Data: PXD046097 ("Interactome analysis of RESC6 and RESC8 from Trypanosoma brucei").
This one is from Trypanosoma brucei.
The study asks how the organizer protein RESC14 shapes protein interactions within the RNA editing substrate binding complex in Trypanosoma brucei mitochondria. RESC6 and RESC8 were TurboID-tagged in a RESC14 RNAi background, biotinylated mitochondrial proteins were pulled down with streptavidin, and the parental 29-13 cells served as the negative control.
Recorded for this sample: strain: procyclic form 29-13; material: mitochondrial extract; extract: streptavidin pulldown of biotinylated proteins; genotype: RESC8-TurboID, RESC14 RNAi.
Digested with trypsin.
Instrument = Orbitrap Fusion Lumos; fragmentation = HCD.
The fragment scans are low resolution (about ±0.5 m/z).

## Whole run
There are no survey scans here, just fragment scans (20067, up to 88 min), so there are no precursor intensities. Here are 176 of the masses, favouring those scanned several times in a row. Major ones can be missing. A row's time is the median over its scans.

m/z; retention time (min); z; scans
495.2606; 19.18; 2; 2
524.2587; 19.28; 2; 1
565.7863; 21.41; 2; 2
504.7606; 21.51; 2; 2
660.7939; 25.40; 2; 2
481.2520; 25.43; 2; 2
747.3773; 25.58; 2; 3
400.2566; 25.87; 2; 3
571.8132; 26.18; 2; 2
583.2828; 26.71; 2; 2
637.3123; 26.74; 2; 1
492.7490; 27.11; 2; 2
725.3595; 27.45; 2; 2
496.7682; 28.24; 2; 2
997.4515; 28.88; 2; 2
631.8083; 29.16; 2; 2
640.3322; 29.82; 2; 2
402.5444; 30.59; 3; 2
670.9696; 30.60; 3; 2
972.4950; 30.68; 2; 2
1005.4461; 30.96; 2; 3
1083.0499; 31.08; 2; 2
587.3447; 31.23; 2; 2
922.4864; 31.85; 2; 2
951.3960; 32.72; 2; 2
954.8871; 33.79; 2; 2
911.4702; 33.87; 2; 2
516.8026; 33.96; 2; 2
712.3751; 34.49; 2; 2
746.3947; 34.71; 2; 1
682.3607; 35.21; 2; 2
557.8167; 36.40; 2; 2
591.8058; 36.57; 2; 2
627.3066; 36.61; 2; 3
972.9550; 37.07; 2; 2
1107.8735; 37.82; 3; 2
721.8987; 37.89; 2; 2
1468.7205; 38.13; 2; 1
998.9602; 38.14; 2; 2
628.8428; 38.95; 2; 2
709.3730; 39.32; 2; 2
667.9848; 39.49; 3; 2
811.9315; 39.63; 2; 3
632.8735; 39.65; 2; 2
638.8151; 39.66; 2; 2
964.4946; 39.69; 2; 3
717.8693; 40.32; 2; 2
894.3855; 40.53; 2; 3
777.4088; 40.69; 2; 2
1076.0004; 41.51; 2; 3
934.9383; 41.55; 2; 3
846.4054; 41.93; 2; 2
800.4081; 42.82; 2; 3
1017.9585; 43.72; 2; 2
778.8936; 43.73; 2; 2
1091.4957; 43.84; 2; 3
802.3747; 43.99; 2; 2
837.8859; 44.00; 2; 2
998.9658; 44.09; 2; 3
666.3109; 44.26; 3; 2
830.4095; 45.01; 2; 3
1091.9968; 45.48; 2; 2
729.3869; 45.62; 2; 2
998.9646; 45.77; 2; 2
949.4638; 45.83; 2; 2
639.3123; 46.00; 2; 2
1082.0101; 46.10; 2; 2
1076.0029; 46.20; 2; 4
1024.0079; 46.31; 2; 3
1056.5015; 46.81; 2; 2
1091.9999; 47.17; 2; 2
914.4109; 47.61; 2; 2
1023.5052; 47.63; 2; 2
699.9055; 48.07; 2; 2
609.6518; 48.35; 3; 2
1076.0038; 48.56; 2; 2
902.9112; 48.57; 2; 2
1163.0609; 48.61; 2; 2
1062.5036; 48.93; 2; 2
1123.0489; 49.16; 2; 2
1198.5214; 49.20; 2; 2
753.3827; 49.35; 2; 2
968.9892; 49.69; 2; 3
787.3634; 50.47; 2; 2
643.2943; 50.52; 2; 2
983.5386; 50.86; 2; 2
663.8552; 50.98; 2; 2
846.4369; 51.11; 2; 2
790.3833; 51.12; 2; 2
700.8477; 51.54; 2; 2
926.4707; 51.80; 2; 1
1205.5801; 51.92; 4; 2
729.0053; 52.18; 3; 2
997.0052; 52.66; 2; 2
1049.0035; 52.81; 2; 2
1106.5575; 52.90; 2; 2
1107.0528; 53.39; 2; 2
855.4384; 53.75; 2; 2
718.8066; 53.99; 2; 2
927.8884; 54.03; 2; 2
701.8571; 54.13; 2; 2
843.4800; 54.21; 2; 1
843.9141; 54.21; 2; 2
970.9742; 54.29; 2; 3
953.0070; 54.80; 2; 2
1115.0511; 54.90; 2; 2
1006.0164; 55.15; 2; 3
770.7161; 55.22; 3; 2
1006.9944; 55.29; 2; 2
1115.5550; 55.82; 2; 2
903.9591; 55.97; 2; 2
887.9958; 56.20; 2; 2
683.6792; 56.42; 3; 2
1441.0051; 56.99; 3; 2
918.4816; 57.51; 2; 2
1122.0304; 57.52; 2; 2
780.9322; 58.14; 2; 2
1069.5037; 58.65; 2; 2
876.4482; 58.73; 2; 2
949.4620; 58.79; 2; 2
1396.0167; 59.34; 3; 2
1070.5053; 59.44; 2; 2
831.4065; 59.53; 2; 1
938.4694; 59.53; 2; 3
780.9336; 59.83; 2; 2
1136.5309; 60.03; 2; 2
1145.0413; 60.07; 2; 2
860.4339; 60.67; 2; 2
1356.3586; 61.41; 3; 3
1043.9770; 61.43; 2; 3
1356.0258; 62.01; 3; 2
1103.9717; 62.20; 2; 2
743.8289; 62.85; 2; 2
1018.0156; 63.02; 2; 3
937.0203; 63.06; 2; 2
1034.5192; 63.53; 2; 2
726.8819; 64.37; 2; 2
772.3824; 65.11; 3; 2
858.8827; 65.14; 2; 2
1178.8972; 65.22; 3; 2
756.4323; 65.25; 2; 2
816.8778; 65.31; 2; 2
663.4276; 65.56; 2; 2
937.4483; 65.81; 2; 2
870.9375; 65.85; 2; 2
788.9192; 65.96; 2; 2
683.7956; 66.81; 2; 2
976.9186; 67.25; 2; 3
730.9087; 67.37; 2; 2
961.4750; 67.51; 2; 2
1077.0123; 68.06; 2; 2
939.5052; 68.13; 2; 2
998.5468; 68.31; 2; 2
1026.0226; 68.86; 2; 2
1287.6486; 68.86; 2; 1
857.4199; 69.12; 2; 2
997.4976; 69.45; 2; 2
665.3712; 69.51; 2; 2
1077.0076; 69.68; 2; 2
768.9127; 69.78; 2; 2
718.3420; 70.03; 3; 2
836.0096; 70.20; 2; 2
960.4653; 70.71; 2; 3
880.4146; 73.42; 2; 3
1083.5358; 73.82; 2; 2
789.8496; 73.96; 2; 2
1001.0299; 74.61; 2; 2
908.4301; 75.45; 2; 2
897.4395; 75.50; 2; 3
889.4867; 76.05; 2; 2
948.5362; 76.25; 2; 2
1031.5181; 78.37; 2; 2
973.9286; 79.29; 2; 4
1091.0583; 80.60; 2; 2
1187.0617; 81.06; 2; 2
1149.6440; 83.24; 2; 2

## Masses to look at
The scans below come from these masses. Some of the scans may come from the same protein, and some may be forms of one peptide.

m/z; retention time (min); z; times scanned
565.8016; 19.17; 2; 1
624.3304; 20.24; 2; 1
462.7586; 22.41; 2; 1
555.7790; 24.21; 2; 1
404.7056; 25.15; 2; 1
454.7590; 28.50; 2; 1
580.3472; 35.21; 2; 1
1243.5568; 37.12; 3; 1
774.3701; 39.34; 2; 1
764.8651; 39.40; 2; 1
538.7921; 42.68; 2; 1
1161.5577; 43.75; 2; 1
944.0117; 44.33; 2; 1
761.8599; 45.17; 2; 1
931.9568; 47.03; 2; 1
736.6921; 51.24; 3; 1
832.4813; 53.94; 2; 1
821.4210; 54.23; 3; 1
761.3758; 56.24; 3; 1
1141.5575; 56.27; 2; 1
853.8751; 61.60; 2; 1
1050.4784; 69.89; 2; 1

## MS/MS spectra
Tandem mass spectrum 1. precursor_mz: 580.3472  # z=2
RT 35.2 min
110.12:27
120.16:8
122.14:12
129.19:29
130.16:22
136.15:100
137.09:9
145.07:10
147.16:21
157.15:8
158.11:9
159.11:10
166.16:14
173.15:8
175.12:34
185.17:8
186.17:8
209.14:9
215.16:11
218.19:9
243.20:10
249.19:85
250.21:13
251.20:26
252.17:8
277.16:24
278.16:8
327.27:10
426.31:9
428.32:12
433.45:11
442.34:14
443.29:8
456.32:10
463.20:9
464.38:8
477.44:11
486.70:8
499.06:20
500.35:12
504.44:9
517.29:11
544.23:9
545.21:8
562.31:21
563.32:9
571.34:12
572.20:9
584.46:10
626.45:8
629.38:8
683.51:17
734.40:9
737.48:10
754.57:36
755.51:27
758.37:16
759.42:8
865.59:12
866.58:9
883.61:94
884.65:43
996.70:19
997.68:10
Annotation:
ion	m/z
y1	147.16
y2	218.19
y4	428.32
y5	584.46
y6	683.51
y7	754.57
y8	883.61
y8^2	442.34
y9	996.70
y9^2	499.06
b2	277.16
y1-H2O	129.19
y3-H2O^2	157.15
y7-NH3	737.48
y8-H2O	865.59
a2	249.19
precursor-H2O^2	571.34
y8 iso1	884.65
y9 iso1	997.68
Top hit: YLEAVRPLAK (confidence 99%)

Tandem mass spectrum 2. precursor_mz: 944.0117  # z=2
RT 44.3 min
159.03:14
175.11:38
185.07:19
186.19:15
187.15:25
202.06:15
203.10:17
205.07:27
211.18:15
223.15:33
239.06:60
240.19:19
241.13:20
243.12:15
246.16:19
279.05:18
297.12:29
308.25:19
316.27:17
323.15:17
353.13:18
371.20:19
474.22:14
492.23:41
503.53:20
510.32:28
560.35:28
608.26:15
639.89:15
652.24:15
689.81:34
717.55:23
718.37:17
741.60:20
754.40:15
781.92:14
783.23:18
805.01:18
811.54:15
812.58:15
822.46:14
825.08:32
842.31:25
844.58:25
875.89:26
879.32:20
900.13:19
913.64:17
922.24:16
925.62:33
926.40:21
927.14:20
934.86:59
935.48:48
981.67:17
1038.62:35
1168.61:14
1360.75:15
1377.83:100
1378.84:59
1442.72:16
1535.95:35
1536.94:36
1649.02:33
Annotation:
ion	m/z
y1	175.11
y7	844.58
y8	981.67
y9	1038.62
y12	1377.83
y12^2	689.81
y14	1535.95
y15	1649.02
y15^2	825.08
b2	239.06
b5	510.32
y12-NH3	1360.75
b5-H2O	492.23
a2	211.18
precursor-H2O^2	934.86
y12 iso1	1378.84
y14 iso1	1536.94
Top hit: HTLGTPLEGHNLETVIR (confidence 99%)

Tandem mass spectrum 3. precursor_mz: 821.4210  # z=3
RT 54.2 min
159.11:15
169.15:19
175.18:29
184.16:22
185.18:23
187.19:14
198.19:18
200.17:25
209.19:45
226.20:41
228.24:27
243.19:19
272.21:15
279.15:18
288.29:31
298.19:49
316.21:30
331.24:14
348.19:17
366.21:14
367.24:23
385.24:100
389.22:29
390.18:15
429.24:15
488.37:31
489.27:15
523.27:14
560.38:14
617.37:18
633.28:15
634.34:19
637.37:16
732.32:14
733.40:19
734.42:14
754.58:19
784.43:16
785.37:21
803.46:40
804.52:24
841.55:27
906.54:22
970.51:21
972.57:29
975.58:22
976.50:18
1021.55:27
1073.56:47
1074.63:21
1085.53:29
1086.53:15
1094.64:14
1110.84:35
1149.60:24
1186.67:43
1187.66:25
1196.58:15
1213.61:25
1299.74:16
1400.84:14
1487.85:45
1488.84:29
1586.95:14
Annotation:
ion	m/z
y1	175.18
y3	389.22
y4	488.37
y5	617.37
y6	754.58
y7	841.55
y8	972.57
y9	1073.56
y10	1186.67
y11	1299.74
y12	1400.84
y13	1487.85
y14	1586.95
y20^2	1110.84
b2	243.19
b9	975.58
y2-H2O	272.21
b2-NH3	226.20
b9 iso1	976.50
y9 iso1	1074.63
y10 iso1	1187.66
y13 iso1	1488.84
Top hit: NKPSSYAQVSTILTMSHEVVDR (confidence 99%)

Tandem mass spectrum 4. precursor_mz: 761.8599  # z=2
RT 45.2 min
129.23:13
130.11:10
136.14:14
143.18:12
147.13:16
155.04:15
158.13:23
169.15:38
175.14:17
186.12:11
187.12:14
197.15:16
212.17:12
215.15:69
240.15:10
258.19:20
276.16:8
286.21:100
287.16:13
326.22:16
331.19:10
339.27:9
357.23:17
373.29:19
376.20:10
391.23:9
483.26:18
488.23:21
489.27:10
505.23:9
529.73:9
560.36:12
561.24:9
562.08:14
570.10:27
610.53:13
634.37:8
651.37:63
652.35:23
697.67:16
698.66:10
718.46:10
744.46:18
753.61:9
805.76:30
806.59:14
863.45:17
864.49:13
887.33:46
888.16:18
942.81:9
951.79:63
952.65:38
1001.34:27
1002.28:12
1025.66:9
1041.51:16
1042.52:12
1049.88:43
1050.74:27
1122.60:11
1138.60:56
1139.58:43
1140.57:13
Annotation:
ion	m/z
y1	147.13
y2	276.16
y3	391.23
y5	651.37
y9	1041.51
y10	1138.60
y10^2	570.10
b2	215.15
b3	286.21
y1-H2O	129.23
y3-H2O	373.29
y5-NH3	634.37
b2-H2O	197.15
a2	187.12
a4	357.23
a3 or y2-H2O	258.19
imm. Y	136.14
y5 iso1	652.35
y9 iso1	1042.52
y10 iso1	1139.58
Top hit: VDAVPGGFEPYDEK (confidence 99%)

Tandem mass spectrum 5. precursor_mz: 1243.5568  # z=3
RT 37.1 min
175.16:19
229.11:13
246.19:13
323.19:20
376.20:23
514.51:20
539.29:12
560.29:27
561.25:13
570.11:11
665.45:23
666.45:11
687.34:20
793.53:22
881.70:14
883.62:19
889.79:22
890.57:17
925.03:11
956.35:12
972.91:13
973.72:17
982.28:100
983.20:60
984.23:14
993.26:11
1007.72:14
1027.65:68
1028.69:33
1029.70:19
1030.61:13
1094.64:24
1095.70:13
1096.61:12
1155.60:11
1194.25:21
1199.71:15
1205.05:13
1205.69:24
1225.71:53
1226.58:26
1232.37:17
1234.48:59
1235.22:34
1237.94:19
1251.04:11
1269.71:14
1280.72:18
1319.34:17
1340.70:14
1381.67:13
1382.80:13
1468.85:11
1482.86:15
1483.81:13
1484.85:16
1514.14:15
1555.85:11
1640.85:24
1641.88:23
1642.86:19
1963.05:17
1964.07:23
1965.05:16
Annotation:
ion	m/z
y1	175.16
y5	665.45
y6	793.53
y8	1027.65
y8^2	514.51
y9	1155.60
y10	1269.71
y11	1340.70
y12	1468.85
y20^2	1251.04
y21^2	1319.34
y24^2	1514.14
y28^3	1205.05
b3	376.20
b4	539.29
y4-H2O	560.29
y4-H2O iso1	561.25
y5 iso1	666.45
y8 iso1	1028.69
Top hit: DPYYYNQFHNQQQQYNQQANQPHQSQQFR via the M+1 peak (confidence 15%); DPYYYNQFHNQQQQYN[+0.9840]QQANQPHQSQQFR (confidence 10%); DPYYYNQFHN[+0.9840]QQQQYNQQANQPHQSQQFR (confidence 10%); DPYYYNQFHNQQQ[+0.9840]QYNQQANQPHQSQQFR (confidence 10%); other (confidence 55%)

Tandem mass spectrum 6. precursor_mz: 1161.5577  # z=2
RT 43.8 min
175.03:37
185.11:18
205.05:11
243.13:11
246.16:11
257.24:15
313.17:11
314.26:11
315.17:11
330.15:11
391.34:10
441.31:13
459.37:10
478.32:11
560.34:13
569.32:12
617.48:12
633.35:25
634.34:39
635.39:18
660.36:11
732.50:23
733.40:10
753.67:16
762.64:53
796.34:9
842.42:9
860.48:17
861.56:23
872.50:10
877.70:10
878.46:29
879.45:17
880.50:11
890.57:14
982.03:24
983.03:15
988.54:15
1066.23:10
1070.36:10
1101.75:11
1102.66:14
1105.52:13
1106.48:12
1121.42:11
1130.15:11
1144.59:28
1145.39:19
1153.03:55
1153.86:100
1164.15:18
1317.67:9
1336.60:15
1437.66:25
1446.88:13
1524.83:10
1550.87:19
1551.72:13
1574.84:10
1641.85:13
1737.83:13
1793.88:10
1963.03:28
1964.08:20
Annotation:
ion	m/z
y1	175.03
y3	391.34
y4	478.32
y5	634.34
y7	878.46
y14^2	877.70
b2	185.11
b3	313.17
b4	441.31
b5	569.32
b6	732.50
b7	860.48
b8	988.54
b9	1101.75
y9-NH3	1105.52
y11-NH3	1317.67
b7-H2O	842.42
precursor-H2O^2	1153.03
y5 iso1	635.39
b6 iso1	733.40
y7 iso1	879.45
Top hit: ALQQQYQQLVEDEDRSSER (confidence 99%)

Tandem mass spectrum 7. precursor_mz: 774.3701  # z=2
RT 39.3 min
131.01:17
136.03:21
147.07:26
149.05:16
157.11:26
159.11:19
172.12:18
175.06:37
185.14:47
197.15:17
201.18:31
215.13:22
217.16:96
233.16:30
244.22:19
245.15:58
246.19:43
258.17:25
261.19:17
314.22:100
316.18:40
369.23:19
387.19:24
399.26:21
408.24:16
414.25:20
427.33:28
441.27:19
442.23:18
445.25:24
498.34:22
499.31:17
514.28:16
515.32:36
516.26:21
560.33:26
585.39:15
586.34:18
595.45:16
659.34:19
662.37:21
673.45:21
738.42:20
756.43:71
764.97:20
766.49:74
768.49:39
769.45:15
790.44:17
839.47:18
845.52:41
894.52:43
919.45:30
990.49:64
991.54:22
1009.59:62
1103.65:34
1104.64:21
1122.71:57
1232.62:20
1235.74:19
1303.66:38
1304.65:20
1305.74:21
Annotation:
ion	m/z
y1	147.07
y5	662.37
y6	790.44
y7	919.45
y8	990.49
y9	1103.65
y10	1232.62
y11	1303.66
b2	245.15
b3	316.18
b4	445.25
y2-H2O	258.17
y3-H2O	387.19
y4-H2O	515.32
b4-H2O	427.33
a2	217.16
y8 iso1	991.54
y9 iso1	1104.64
y11 iso1	1304.65
Top hit: MLAELAEQEQEEK (confidence 99%)

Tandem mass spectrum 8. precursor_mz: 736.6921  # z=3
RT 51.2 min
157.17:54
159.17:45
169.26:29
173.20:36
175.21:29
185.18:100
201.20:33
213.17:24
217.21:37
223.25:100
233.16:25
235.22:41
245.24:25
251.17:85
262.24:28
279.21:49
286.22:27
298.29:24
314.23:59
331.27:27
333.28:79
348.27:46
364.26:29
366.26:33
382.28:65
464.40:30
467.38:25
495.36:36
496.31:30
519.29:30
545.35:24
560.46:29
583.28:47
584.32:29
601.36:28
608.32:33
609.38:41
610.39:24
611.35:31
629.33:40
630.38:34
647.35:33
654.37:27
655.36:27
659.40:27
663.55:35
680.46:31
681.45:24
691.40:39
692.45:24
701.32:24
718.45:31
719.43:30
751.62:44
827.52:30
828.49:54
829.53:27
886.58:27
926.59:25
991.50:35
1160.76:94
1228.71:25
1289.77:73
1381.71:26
Annotation:
ion	m/z
y2	333.28
y4	519.29
y6	691.40
y7	828.49
y8	991.50
y13^2	751.62
y17^3	655.36
b2	245.24
b3	382.28
b4	495.36
b11^2	609.38
a2	217.21
a4	467.38
b3-H2O or y9^3	364.26
imm. W	159.17
y7 iso1	829.53
Top hit: FPHIPDPVTNVYHGDADWK (confidence 99%)

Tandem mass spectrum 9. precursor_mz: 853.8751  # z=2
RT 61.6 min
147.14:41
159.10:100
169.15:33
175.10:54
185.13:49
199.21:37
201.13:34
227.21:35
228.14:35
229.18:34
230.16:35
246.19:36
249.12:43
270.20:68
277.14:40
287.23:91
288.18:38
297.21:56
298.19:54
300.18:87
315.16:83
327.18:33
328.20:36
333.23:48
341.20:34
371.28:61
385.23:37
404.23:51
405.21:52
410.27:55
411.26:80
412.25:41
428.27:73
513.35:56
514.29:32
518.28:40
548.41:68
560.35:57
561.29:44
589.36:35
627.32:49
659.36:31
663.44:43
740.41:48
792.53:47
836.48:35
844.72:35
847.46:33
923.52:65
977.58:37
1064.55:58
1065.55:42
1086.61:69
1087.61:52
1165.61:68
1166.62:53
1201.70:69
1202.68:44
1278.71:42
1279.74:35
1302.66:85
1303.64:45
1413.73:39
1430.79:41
Annotation:
ion	m/z
y1	175.10
y4	548.41
y5	663.44
y6	792.53
y7	923.52
y8	1086.61
y9	1201.70
y10	1302.66
y11	1430.79
b2	277.14
b3	405.21
y2-H2O	270.20
a2	249.12
precursor-H2O^2	844.72
y8 iso1	1087.61
y9 iso1	1202.68
y10 iso1	1303.64
Top hit: M[+15.9949]EQTDYMEDFLIR (confidence 99%)

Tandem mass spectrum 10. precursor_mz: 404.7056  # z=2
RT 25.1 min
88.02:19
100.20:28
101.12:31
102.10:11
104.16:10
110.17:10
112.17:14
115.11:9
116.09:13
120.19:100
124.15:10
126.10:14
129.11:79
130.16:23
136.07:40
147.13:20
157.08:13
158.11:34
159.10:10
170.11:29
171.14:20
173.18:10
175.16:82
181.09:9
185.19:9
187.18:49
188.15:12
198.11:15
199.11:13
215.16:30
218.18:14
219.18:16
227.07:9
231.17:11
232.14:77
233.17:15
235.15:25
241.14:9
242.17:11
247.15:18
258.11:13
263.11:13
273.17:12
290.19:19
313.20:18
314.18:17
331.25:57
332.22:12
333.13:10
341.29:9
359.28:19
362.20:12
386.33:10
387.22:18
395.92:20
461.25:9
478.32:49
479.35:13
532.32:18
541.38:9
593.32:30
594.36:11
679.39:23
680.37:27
Annotation:
ion	m/z
y1	175.16
y2	232.14
y3	331.25
y4	478.32
y5	593.32
y6	680.37
y2-NH3	215.16
b2-H2O	198.11
a1	101.12
b3-H2O or y3-H2O	313.20
y4-NH3 or b4-NH3	461.25
precursor-H2O^2	395.92
imm. F	120.19
y4 iso1	479.35
y5 iso1	594.36
Top hit: QSDFVGR (confidence 90%)

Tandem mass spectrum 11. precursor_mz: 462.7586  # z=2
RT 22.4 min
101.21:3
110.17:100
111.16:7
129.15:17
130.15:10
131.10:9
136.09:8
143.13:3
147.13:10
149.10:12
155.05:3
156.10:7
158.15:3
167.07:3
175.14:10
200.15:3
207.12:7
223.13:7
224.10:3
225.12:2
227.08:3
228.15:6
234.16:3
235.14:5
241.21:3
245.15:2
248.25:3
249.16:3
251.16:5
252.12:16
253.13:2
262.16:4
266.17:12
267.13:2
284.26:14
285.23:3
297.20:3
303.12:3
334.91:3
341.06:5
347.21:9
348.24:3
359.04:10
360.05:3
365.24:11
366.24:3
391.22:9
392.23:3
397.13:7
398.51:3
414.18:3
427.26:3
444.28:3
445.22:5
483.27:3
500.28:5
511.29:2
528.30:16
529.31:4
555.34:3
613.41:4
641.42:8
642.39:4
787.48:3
Annotation:
ion	m/z
y1	147.13
y2	284.26
y6	787.48
b2	252.12
b3	365.24
b4	528.30
b5	641.42
y1-H2O	129.15
y2-H2O	266.17
b2-H2O	234.16
b2-NH3	235.14
b3-H2O	347.21
b4-NH3	511.29
a4	500.28
a5	613.41
imm. Y	136.09
b3 iso1	366.24
b4 iso1	529.31
b5 iso1	642.39
Top hit: HNLYIHK (confidence 99%)

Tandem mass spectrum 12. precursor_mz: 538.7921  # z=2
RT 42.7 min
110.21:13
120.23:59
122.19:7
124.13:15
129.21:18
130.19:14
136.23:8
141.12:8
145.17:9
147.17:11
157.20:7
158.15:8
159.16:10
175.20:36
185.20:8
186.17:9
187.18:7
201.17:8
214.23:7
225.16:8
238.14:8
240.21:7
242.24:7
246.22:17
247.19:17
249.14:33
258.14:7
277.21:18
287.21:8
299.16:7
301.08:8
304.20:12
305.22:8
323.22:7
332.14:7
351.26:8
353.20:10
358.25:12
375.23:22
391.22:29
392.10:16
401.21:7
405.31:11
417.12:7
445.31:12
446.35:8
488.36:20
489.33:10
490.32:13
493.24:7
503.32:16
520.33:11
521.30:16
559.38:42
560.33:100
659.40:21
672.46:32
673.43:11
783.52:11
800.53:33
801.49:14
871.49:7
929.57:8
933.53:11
Annotation:
ion	m/z
y1	175.20
y2	304.20
y3	375.23
y4	488.36
y5	559.38
y6	672.46
y7	800.53
y8	929.57
b2	277.21
b3	405.31
y1-H2O	157.20
y1-NH3	158.15
y2-NH3	287.21
y3-NH3	358.25
y7-NH3	783.52
a2	249.14
a4	490.32
y6 iso1	673.43
y7 iso1	801.49
Top hit: FEQLALAER (confidence 99%)

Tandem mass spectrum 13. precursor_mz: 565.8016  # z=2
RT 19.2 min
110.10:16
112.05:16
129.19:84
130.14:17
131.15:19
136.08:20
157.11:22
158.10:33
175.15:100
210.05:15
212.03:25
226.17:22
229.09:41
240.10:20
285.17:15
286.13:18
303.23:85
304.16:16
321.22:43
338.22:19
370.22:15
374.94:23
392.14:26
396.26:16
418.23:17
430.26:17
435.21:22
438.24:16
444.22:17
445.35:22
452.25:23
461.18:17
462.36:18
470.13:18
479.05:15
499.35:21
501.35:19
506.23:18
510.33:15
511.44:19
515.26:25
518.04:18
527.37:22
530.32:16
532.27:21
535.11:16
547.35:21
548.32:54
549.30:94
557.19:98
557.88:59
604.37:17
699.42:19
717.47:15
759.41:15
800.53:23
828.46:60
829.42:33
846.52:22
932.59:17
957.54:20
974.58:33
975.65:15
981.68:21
Annotation:
ion	m/z
y1	175.15
y2	303.23
y5	604.37
y7	846.52
y8	974.58
b2	285.17
b4	527.37
b6	699.42
b7	828.46
y8-NH3	957.54
b4-NH3	510.33
a1	129.19
a3	370.22
a4	499.35
precursor-H2O^2	557.19
b7 iso1	829.42
y8 iso1	975.65
Top hit: RQLEATEQR (confidence 99%)

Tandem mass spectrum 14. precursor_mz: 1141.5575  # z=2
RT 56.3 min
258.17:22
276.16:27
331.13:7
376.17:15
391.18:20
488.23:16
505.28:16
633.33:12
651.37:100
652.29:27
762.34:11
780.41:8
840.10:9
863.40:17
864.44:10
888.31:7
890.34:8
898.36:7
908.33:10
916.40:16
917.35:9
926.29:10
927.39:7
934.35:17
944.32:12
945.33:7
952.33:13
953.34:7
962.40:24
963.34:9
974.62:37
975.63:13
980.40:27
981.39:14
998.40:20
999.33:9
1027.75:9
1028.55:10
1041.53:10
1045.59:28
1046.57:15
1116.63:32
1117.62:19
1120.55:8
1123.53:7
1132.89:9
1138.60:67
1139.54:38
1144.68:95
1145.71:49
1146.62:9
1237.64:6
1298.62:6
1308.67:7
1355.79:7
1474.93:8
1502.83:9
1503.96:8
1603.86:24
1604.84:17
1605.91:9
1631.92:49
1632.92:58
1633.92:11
Compared with scan 4, the neutral mass is about 759.40 Da heavier. Recurring here: that scan's y2, y3, y5, y9 and y10. Shifted by that mass: scan 4's b2 to 974.62 (b8 here), b3 to 1045.59 (b9 here).
Annotation:
ion	m/z
y2	276.16
y3	391.18
y5	651.37
y6	780.41
y9	1041.53
y10	1138.60
y11	1237.64
y12	1308.67
y15^2	840.10
y18^2	1027.75
b8	974.62
b9	1045.59
b10	1144.68
b12	1298.62
b13	1355.79
b14	1502.83
b15	1631.92
y2-H2O	258.17
y5-H2O	633.33
y10-H2O	1120.55
b9-NH3	1028.55
a10	1116.63
a14	1474.93
a15	1603.86
y6-H2O or y14^2	762.34
precursor-H2O^2	1132.89
y5 iso1	652.29
b8 iso1	975.63
b9 iso1	1046.57
y10 iso1	1139.54
b10 iso1	1145.71
b14 iso1	1503.96
b15 iso1	1632.92
Top hit: VELFDRVDAVPGGFEPYDEK (confidence 98%)

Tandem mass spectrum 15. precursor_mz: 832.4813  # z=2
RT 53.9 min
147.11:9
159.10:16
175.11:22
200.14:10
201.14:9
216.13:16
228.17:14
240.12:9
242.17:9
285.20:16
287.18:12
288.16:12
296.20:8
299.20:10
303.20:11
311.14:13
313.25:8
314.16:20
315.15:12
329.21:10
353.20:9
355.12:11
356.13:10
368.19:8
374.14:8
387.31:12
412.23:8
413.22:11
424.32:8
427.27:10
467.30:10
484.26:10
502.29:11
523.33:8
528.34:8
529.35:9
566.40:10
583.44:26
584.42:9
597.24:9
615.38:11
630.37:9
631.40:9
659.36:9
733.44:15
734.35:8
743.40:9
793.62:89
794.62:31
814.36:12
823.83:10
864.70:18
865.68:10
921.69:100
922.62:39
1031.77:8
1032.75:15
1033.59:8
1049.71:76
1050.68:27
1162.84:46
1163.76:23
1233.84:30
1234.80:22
Annotation:
ion	m/z
y1	175.11
y3	387.31
y5	583.44
y7	793.62
y8	864.70
y9	921.69
y10	1049.71
y11	1162.84
y12	1233.84
b3	216.13
b4	303.20
b6	502.29
b7	615.38
b8	743.40
y5-NH3	566.40
y10-H2O	1031.77
b4-H2O	285.20
b5-H2O	413.22
b6-H2O	484.26
precursor-H2O^2	823.83
y5 iso1	584.42
y7 iso1	794.62
y8 iso1	865.68
y9 iso1	922.62
y10 iso1	1050.68
y11 iso1	1163.76
y12 iso1	1234.80
Top hit: GASSQALQGAPLPVVIR (confidence 99%)

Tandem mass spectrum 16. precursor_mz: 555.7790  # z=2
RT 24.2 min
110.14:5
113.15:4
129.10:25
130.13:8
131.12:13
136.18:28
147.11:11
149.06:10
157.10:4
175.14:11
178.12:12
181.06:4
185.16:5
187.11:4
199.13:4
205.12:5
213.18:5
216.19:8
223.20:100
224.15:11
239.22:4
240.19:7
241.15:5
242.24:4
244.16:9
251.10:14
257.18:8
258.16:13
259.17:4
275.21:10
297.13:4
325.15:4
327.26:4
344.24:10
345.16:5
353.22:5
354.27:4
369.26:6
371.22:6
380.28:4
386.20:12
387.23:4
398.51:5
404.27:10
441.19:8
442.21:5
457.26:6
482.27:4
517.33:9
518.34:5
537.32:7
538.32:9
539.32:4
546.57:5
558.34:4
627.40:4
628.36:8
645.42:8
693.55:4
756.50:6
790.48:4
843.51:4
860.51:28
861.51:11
Annotation:
ion	m/z
y1	147.11
y2	275.21
y3	404.27
y4	517.33
y5	645.42
y7	860.51
b2	251.10
y1-H2O	129.10
y2-H2O	257.18
y2-NH3	258.16
y3-H2O	386.20
y5-H2O	627.40
y5-NH3	628.36
y6-NH3	756.50
y7-NH3	843.51
a2	223.20
imm. Y	136.18
y7 iso1	861.51
Top hit: SYSQQLEQK (confidence 99%)

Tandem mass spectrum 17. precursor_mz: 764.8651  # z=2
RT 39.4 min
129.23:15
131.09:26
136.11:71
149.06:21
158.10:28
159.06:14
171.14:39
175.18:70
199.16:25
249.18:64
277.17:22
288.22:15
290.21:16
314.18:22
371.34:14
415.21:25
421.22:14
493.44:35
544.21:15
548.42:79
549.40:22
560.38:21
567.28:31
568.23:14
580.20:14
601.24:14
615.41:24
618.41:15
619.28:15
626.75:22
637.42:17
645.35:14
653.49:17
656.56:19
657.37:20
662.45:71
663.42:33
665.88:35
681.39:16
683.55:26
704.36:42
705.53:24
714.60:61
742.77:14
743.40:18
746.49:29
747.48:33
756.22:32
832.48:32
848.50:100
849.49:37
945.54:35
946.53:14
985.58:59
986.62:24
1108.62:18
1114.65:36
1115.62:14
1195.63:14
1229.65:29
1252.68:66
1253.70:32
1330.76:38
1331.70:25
Annotation:
ion	m/z
y1	175.18
y2	290.21
y4	567.28
y5	704.36
y6	832.48
y7	945.54
y8	1108.62
y9	1195.63
y10	1252.68
y11^2	683.55
b2	277.17
b4	421.22
y1-NH3	158.10
a2	249.18
precursor-H2O^2	756.22
y4 iso1	568.23
y5 iso1	705.53
y7 iso1	946.53
y10 iso1	1253.70
Top hit: YLGSYLQHYNDR (confidence 99%)

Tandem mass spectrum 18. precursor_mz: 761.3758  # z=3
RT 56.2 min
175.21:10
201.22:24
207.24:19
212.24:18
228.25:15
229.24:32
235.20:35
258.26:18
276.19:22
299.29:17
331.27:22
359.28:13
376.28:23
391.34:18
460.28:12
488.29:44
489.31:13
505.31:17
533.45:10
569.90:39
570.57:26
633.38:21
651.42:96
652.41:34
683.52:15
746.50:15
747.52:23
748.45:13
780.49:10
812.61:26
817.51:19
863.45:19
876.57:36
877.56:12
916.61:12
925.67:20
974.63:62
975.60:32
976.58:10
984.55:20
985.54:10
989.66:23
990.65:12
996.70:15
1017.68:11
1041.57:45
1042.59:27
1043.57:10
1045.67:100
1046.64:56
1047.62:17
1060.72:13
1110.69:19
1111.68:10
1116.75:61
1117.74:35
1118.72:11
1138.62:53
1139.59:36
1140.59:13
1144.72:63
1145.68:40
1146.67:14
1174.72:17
The same neutral mass as scan 14, in a different charge state and at about the same time. The peaks in common include that scan's b9, b10, y2, y3, y5, y6, y9 and y10.
Annotation:
ion	m/z
y2	276.19
y3	391.34
y5	651.42
y6	780.49
y8	984.55
y9	1041.57
y10	1138.62
y10^2	569.90
b2	229.24
b8	974.63
b9	1045.67
b10	1144.72
y2-H2O	258.26
y5-H2O	633.38
a2	201.22
a9	1017.68
y5 iso1	652.41
b8 iso1	975.60
y8 iso1	985.54
y9 iso1	1042.59
b9 iso1	1046.64
y10 iso1	1139.59
b10 iso1	1145.68
Top hit: VELFDRVDAVPGGFEPYDEK (confidence 98%)

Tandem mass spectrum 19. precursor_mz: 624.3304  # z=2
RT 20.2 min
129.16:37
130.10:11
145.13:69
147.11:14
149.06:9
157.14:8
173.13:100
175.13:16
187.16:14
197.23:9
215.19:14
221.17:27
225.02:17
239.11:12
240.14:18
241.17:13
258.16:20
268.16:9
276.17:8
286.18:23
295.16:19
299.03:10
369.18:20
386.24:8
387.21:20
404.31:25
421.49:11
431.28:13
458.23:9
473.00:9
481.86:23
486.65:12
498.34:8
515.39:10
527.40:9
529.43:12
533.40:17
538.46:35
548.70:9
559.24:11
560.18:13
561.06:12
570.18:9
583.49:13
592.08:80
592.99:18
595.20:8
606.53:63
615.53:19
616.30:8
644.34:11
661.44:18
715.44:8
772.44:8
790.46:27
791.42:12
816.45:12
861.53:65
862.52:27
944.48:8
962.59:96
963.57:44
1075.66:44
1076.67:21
Annotation:
ion	m/z
y1	147.11
y2	276.17
y3	404.31
y4	533.40
y5	661.44
y6	790.46
y7	861.53
y7^2	431.28
y8	962.59
y8^2	481.86
y9	1075.66
y9^2	538.46
b2	173.13
b3	286.18
b4	387.21
b5	458.23
b7	715.44
y1-H2O	129.16
y4-H2O	515.39
y5-NH3	644.34
y6-H2O	772.44
b3-H2O	268.16
b4-H2O	369.18
a2	145.13
a8	816.45
a3 or y2-H2O	258.16
precursor-H2O^2	615.53
y6 iso1	791.42
y7 iso1	862.52
y8 iso1	963.57
y9 iso1	1076.67
Top hit: TALTAEQEKEK (confidence 99%)

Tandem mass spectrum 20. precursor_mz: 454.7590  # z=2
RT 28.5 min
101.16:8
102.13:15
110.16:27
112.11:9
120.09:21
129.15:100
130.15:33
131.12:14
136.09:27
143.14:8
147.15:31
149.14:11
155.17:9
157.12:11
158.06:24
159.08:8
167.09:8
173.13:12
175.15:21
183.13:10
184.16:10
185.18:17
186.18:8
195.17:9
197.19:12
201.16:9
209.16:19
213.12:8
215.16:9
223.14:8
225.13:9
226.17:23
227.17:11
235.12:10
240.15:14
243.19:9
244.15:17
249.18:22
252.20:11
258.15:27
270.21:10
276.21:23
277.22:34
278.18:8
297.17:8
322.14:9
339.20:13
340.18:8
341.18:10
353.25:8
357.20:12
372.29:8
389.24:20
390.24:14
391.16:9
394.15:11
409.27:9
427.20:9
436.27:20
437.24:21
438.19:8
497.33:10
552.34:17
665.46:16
Annotation:
ion	m/z
y1	147.15
y2	276.21
y3	389.24
y4	552.34
y5	665.46
b2	244.15
b3	357.20
y1-H2O	129.15
y2-H2O	258.15
y3-NH3	372.29
b2-H2O	226.17
b3-H2O	339.20
imm. Y	136.09
Top hit: DKLYLEK (confidence 99%)

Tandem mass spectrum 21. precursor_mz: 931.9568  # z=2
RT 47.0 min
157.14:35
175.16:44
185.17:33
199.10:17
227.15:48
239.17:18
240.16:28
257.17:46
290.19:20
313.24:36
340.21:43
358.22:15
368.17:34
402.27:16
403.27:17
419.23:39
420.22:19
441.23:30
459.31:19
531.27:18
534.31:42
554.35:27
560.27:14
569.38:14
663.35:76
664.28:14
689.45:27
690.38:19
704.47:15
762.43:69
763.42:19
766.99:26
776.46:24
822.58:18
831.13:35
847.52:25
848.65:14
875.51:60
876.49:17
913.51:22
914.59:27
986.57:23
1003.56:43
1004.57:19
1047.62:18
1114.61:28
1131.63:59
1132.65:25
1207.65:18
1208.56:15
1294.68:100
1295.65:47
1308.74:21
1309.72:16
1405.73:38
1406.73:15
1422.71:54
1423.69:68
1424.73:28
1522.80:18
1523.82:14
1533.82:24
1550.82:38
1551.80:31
Compared with scan 6, the neutral mass is about 459.20 Da lighter. The peaks in common include that scan's b2, b3, b4, b5 and y1. Shifted by that mass: scan 6's y7 to 419.23 (y3 here).
Annotation:
ion	m/z
y1	175.16
y2	290.19
y3	419.23
y4	534.31
y5	663.35
y6	762.43
y7	875.51
y8	1003.56
y9	1131.63
y10	1294.68
y11	1422.71
y12	1550.82
b2	185.17
b3	313.24
b4	441.23
b5	569.38
y3-NH3	402.27
y8-NH3	986.57
y9-NH3	1114.61
y11-NH3	1405.73
y12-NH3	1533.82
y12-H2O^2	766.99
a6	704.47
a2 or y1-H2O	157.14
y5 iso1	664.28
y6 iso1	763.42
y7 iso1	876.49
y8 iso1	1004.57
y9 iso1	1132.65
y10 iso1	1295.65
y11-NH3 iso1	1406.73
y12 iso1	1551.80
Top hit: ALQQQYQQLVEDEDR (confidence 99%)

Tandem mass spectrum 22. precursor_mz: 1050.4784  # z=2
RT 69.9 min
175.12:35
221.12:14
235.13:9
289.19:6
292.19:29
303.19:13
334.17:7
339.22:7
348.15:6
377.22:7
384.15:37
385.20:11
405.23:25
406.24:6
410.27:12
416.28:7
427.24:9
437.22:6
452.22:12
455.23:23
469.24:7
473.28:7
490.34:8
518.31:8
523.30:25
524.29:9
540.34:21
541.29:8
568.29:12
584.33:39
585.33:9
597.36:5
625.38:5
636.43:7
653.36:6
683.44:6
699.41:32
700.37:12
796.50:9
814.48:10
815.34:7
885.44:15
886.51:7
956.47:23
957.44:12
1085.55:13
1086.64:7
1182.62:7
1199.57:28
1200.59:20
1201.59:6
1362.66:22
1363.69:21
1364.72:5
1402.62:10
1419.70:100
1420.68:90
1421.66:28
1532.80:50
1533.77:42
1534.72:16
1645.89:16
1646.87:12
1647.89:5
Annotation:
ion	m/z
y1	175.12
y4	584.33
y5	699.41
y6	814.48
y7	885.44
y8	956.47
y9	1085.55
y10	1199.57
y11	1362.66
y12	1419.70
y13	1532.80
y14	1645.89
b2	221.12
b3	384.15
b4	455.23
b5	568.29
y10-NH3	1182.62
y12-NH3	1402.62
a4	427.24
a5	540.34
a6	653.36
b3 iso1	385.20
y4 iso1	585.33
y5 iso1	700.37
y6 iso1	815.34
y7 iso1	886.51
y8 iso1	957.44
y9 iso1	1086.64
y10 iso1	1200.59
y11 iso1	1363.69
y12 iso1	1420.68
y13 iso1	1533.77
y14 iso1	1646.87
Top hit: YGYALLGYNEAADDFFDR (confidence 99%)

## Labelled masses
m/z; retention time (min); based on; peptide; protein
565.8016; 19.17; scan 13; RQLEATEQR; CFAP44
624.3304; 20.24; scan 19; TALTAEQEKEK; Tb05.30H13.190
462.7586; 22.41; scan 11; HNLYIHK; Uncharacterized protein (Q383B8)
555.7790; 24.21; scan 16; SYSQQLEQK; Uncharacterized protein (Q57ZA6)
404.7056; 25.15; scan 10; QSDFVGR; Flagellar attachment zone protein 1 conserved domain-containing protein (Q38FS0)
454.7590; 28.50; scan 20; DKLYLEK; Flagellar attachment zone protein 1 conserved domain-containing protein (Q38FS0)
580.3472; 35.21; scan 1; YLEAVRPLAK; Uncharacterized protein (Q57ZA6)
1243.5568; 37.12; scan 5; DPYYYNQFHNQQQQYNQQANQPHQSQQFR via the M+1 peak (only a guess); Uncharacterized protein (Q57ZA6), if the peptide is right
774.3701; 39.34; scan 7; MLAELAEQEQEEK; Tb05.30H13.190
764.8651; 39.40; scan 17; YLGSYLQHYNDR; Uncharacterized protein (Q383B8)
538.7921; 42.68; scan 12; FEQLALAER; Tb05.30H13.190
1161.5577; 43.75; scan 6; ALQQQYQQLVEDEDRSSER; Flagellar attachment zone protein 1 conserved domain-containing protein (Q38FS0)
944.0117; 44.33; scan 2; HTLGTPLEGHNLETVIR; Tb06.4F7.290
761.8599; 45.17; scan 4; VDAVPGGFEPYDEK; Flagellar attachment zone protein 1 conserved domain-containing protein (Q38FS0)
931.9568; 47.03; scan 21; ALQQQYQQLVEDEDR; Flagellar attachment zone protein 1 conserved domain-containing protein (Q38FS0)
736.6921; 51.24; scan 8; FPHIPDPVTNVYHGDADWK; Uncharacterized protein (Q383B8)
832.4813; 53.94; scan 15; GASSQALQGAPLPVVIR; Flagellar attachment zone protein 1 conserved domain-containing protein (Q38FS0)
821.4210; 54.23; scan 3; NKPSSYAQVSTILTMSHEVVDR; Paraflagellar rod component (Q383F7)
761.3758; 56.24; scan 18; VELFDRVDAVPGGFEPYDEK; Flagellar attachment zone protein 1 conserved domain-containing protein (Q38FS0)
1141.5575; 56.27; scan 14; VELFDRVDAVPGGFEPYDEK; Flagellar attachment zone protein 1 conserved domain-containing protein (Q38FS0)
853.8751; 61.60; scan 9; M[+15.9949]EQTDYMEDFLIR; Paraflagellar rod component (Q383F7)
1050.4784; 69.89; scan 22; YGYALLGYNEAADDFFDR; Flagellar attachment zone protein 1 conserved domain-containing protein (Q38FS0)

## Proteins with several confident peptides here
- Scans 1 and 16: 2 peptides of Uncharacterized protein (Tb03.30P12.1020, Q57ZA6). These scans cover residues 633-642 and 997-1005 of its 1572 residues. Scan 5 may belong here too.
- Scans 3 and 9: 2 peptides of Paraflagellar rod component (Tb11.01.3000, Q383F7). These scans cover residues 10-31 and 202-214 of its 360 residues.
- Scans 4, 6, 10, 14, 15, 18, 20, 21 and 22: 8 peptides of Flagellar attachment zone protein 1 conserved domain-containing protein (Tb09.160.1160, Q38FS0). These scans cover residues 43-62, 81-99, 181-187, 225-241, 455-461 and 635-652 of its 757 residues.
- Scans 7, 12 and 19: 3 peptides of Cilia- and flagella-associated protein 53 (Tb05.30H13.190, Q57VE0). These scans cover residues 148-156, 284-296 and 438-448 of its 483 residues.
- Scans 8, 11 and 17: 3 peptides of Uncharacterized protein (Tb11.01.3490, Q383B8). These scans cover residues 37-48 and 164-189 of its 238 residues.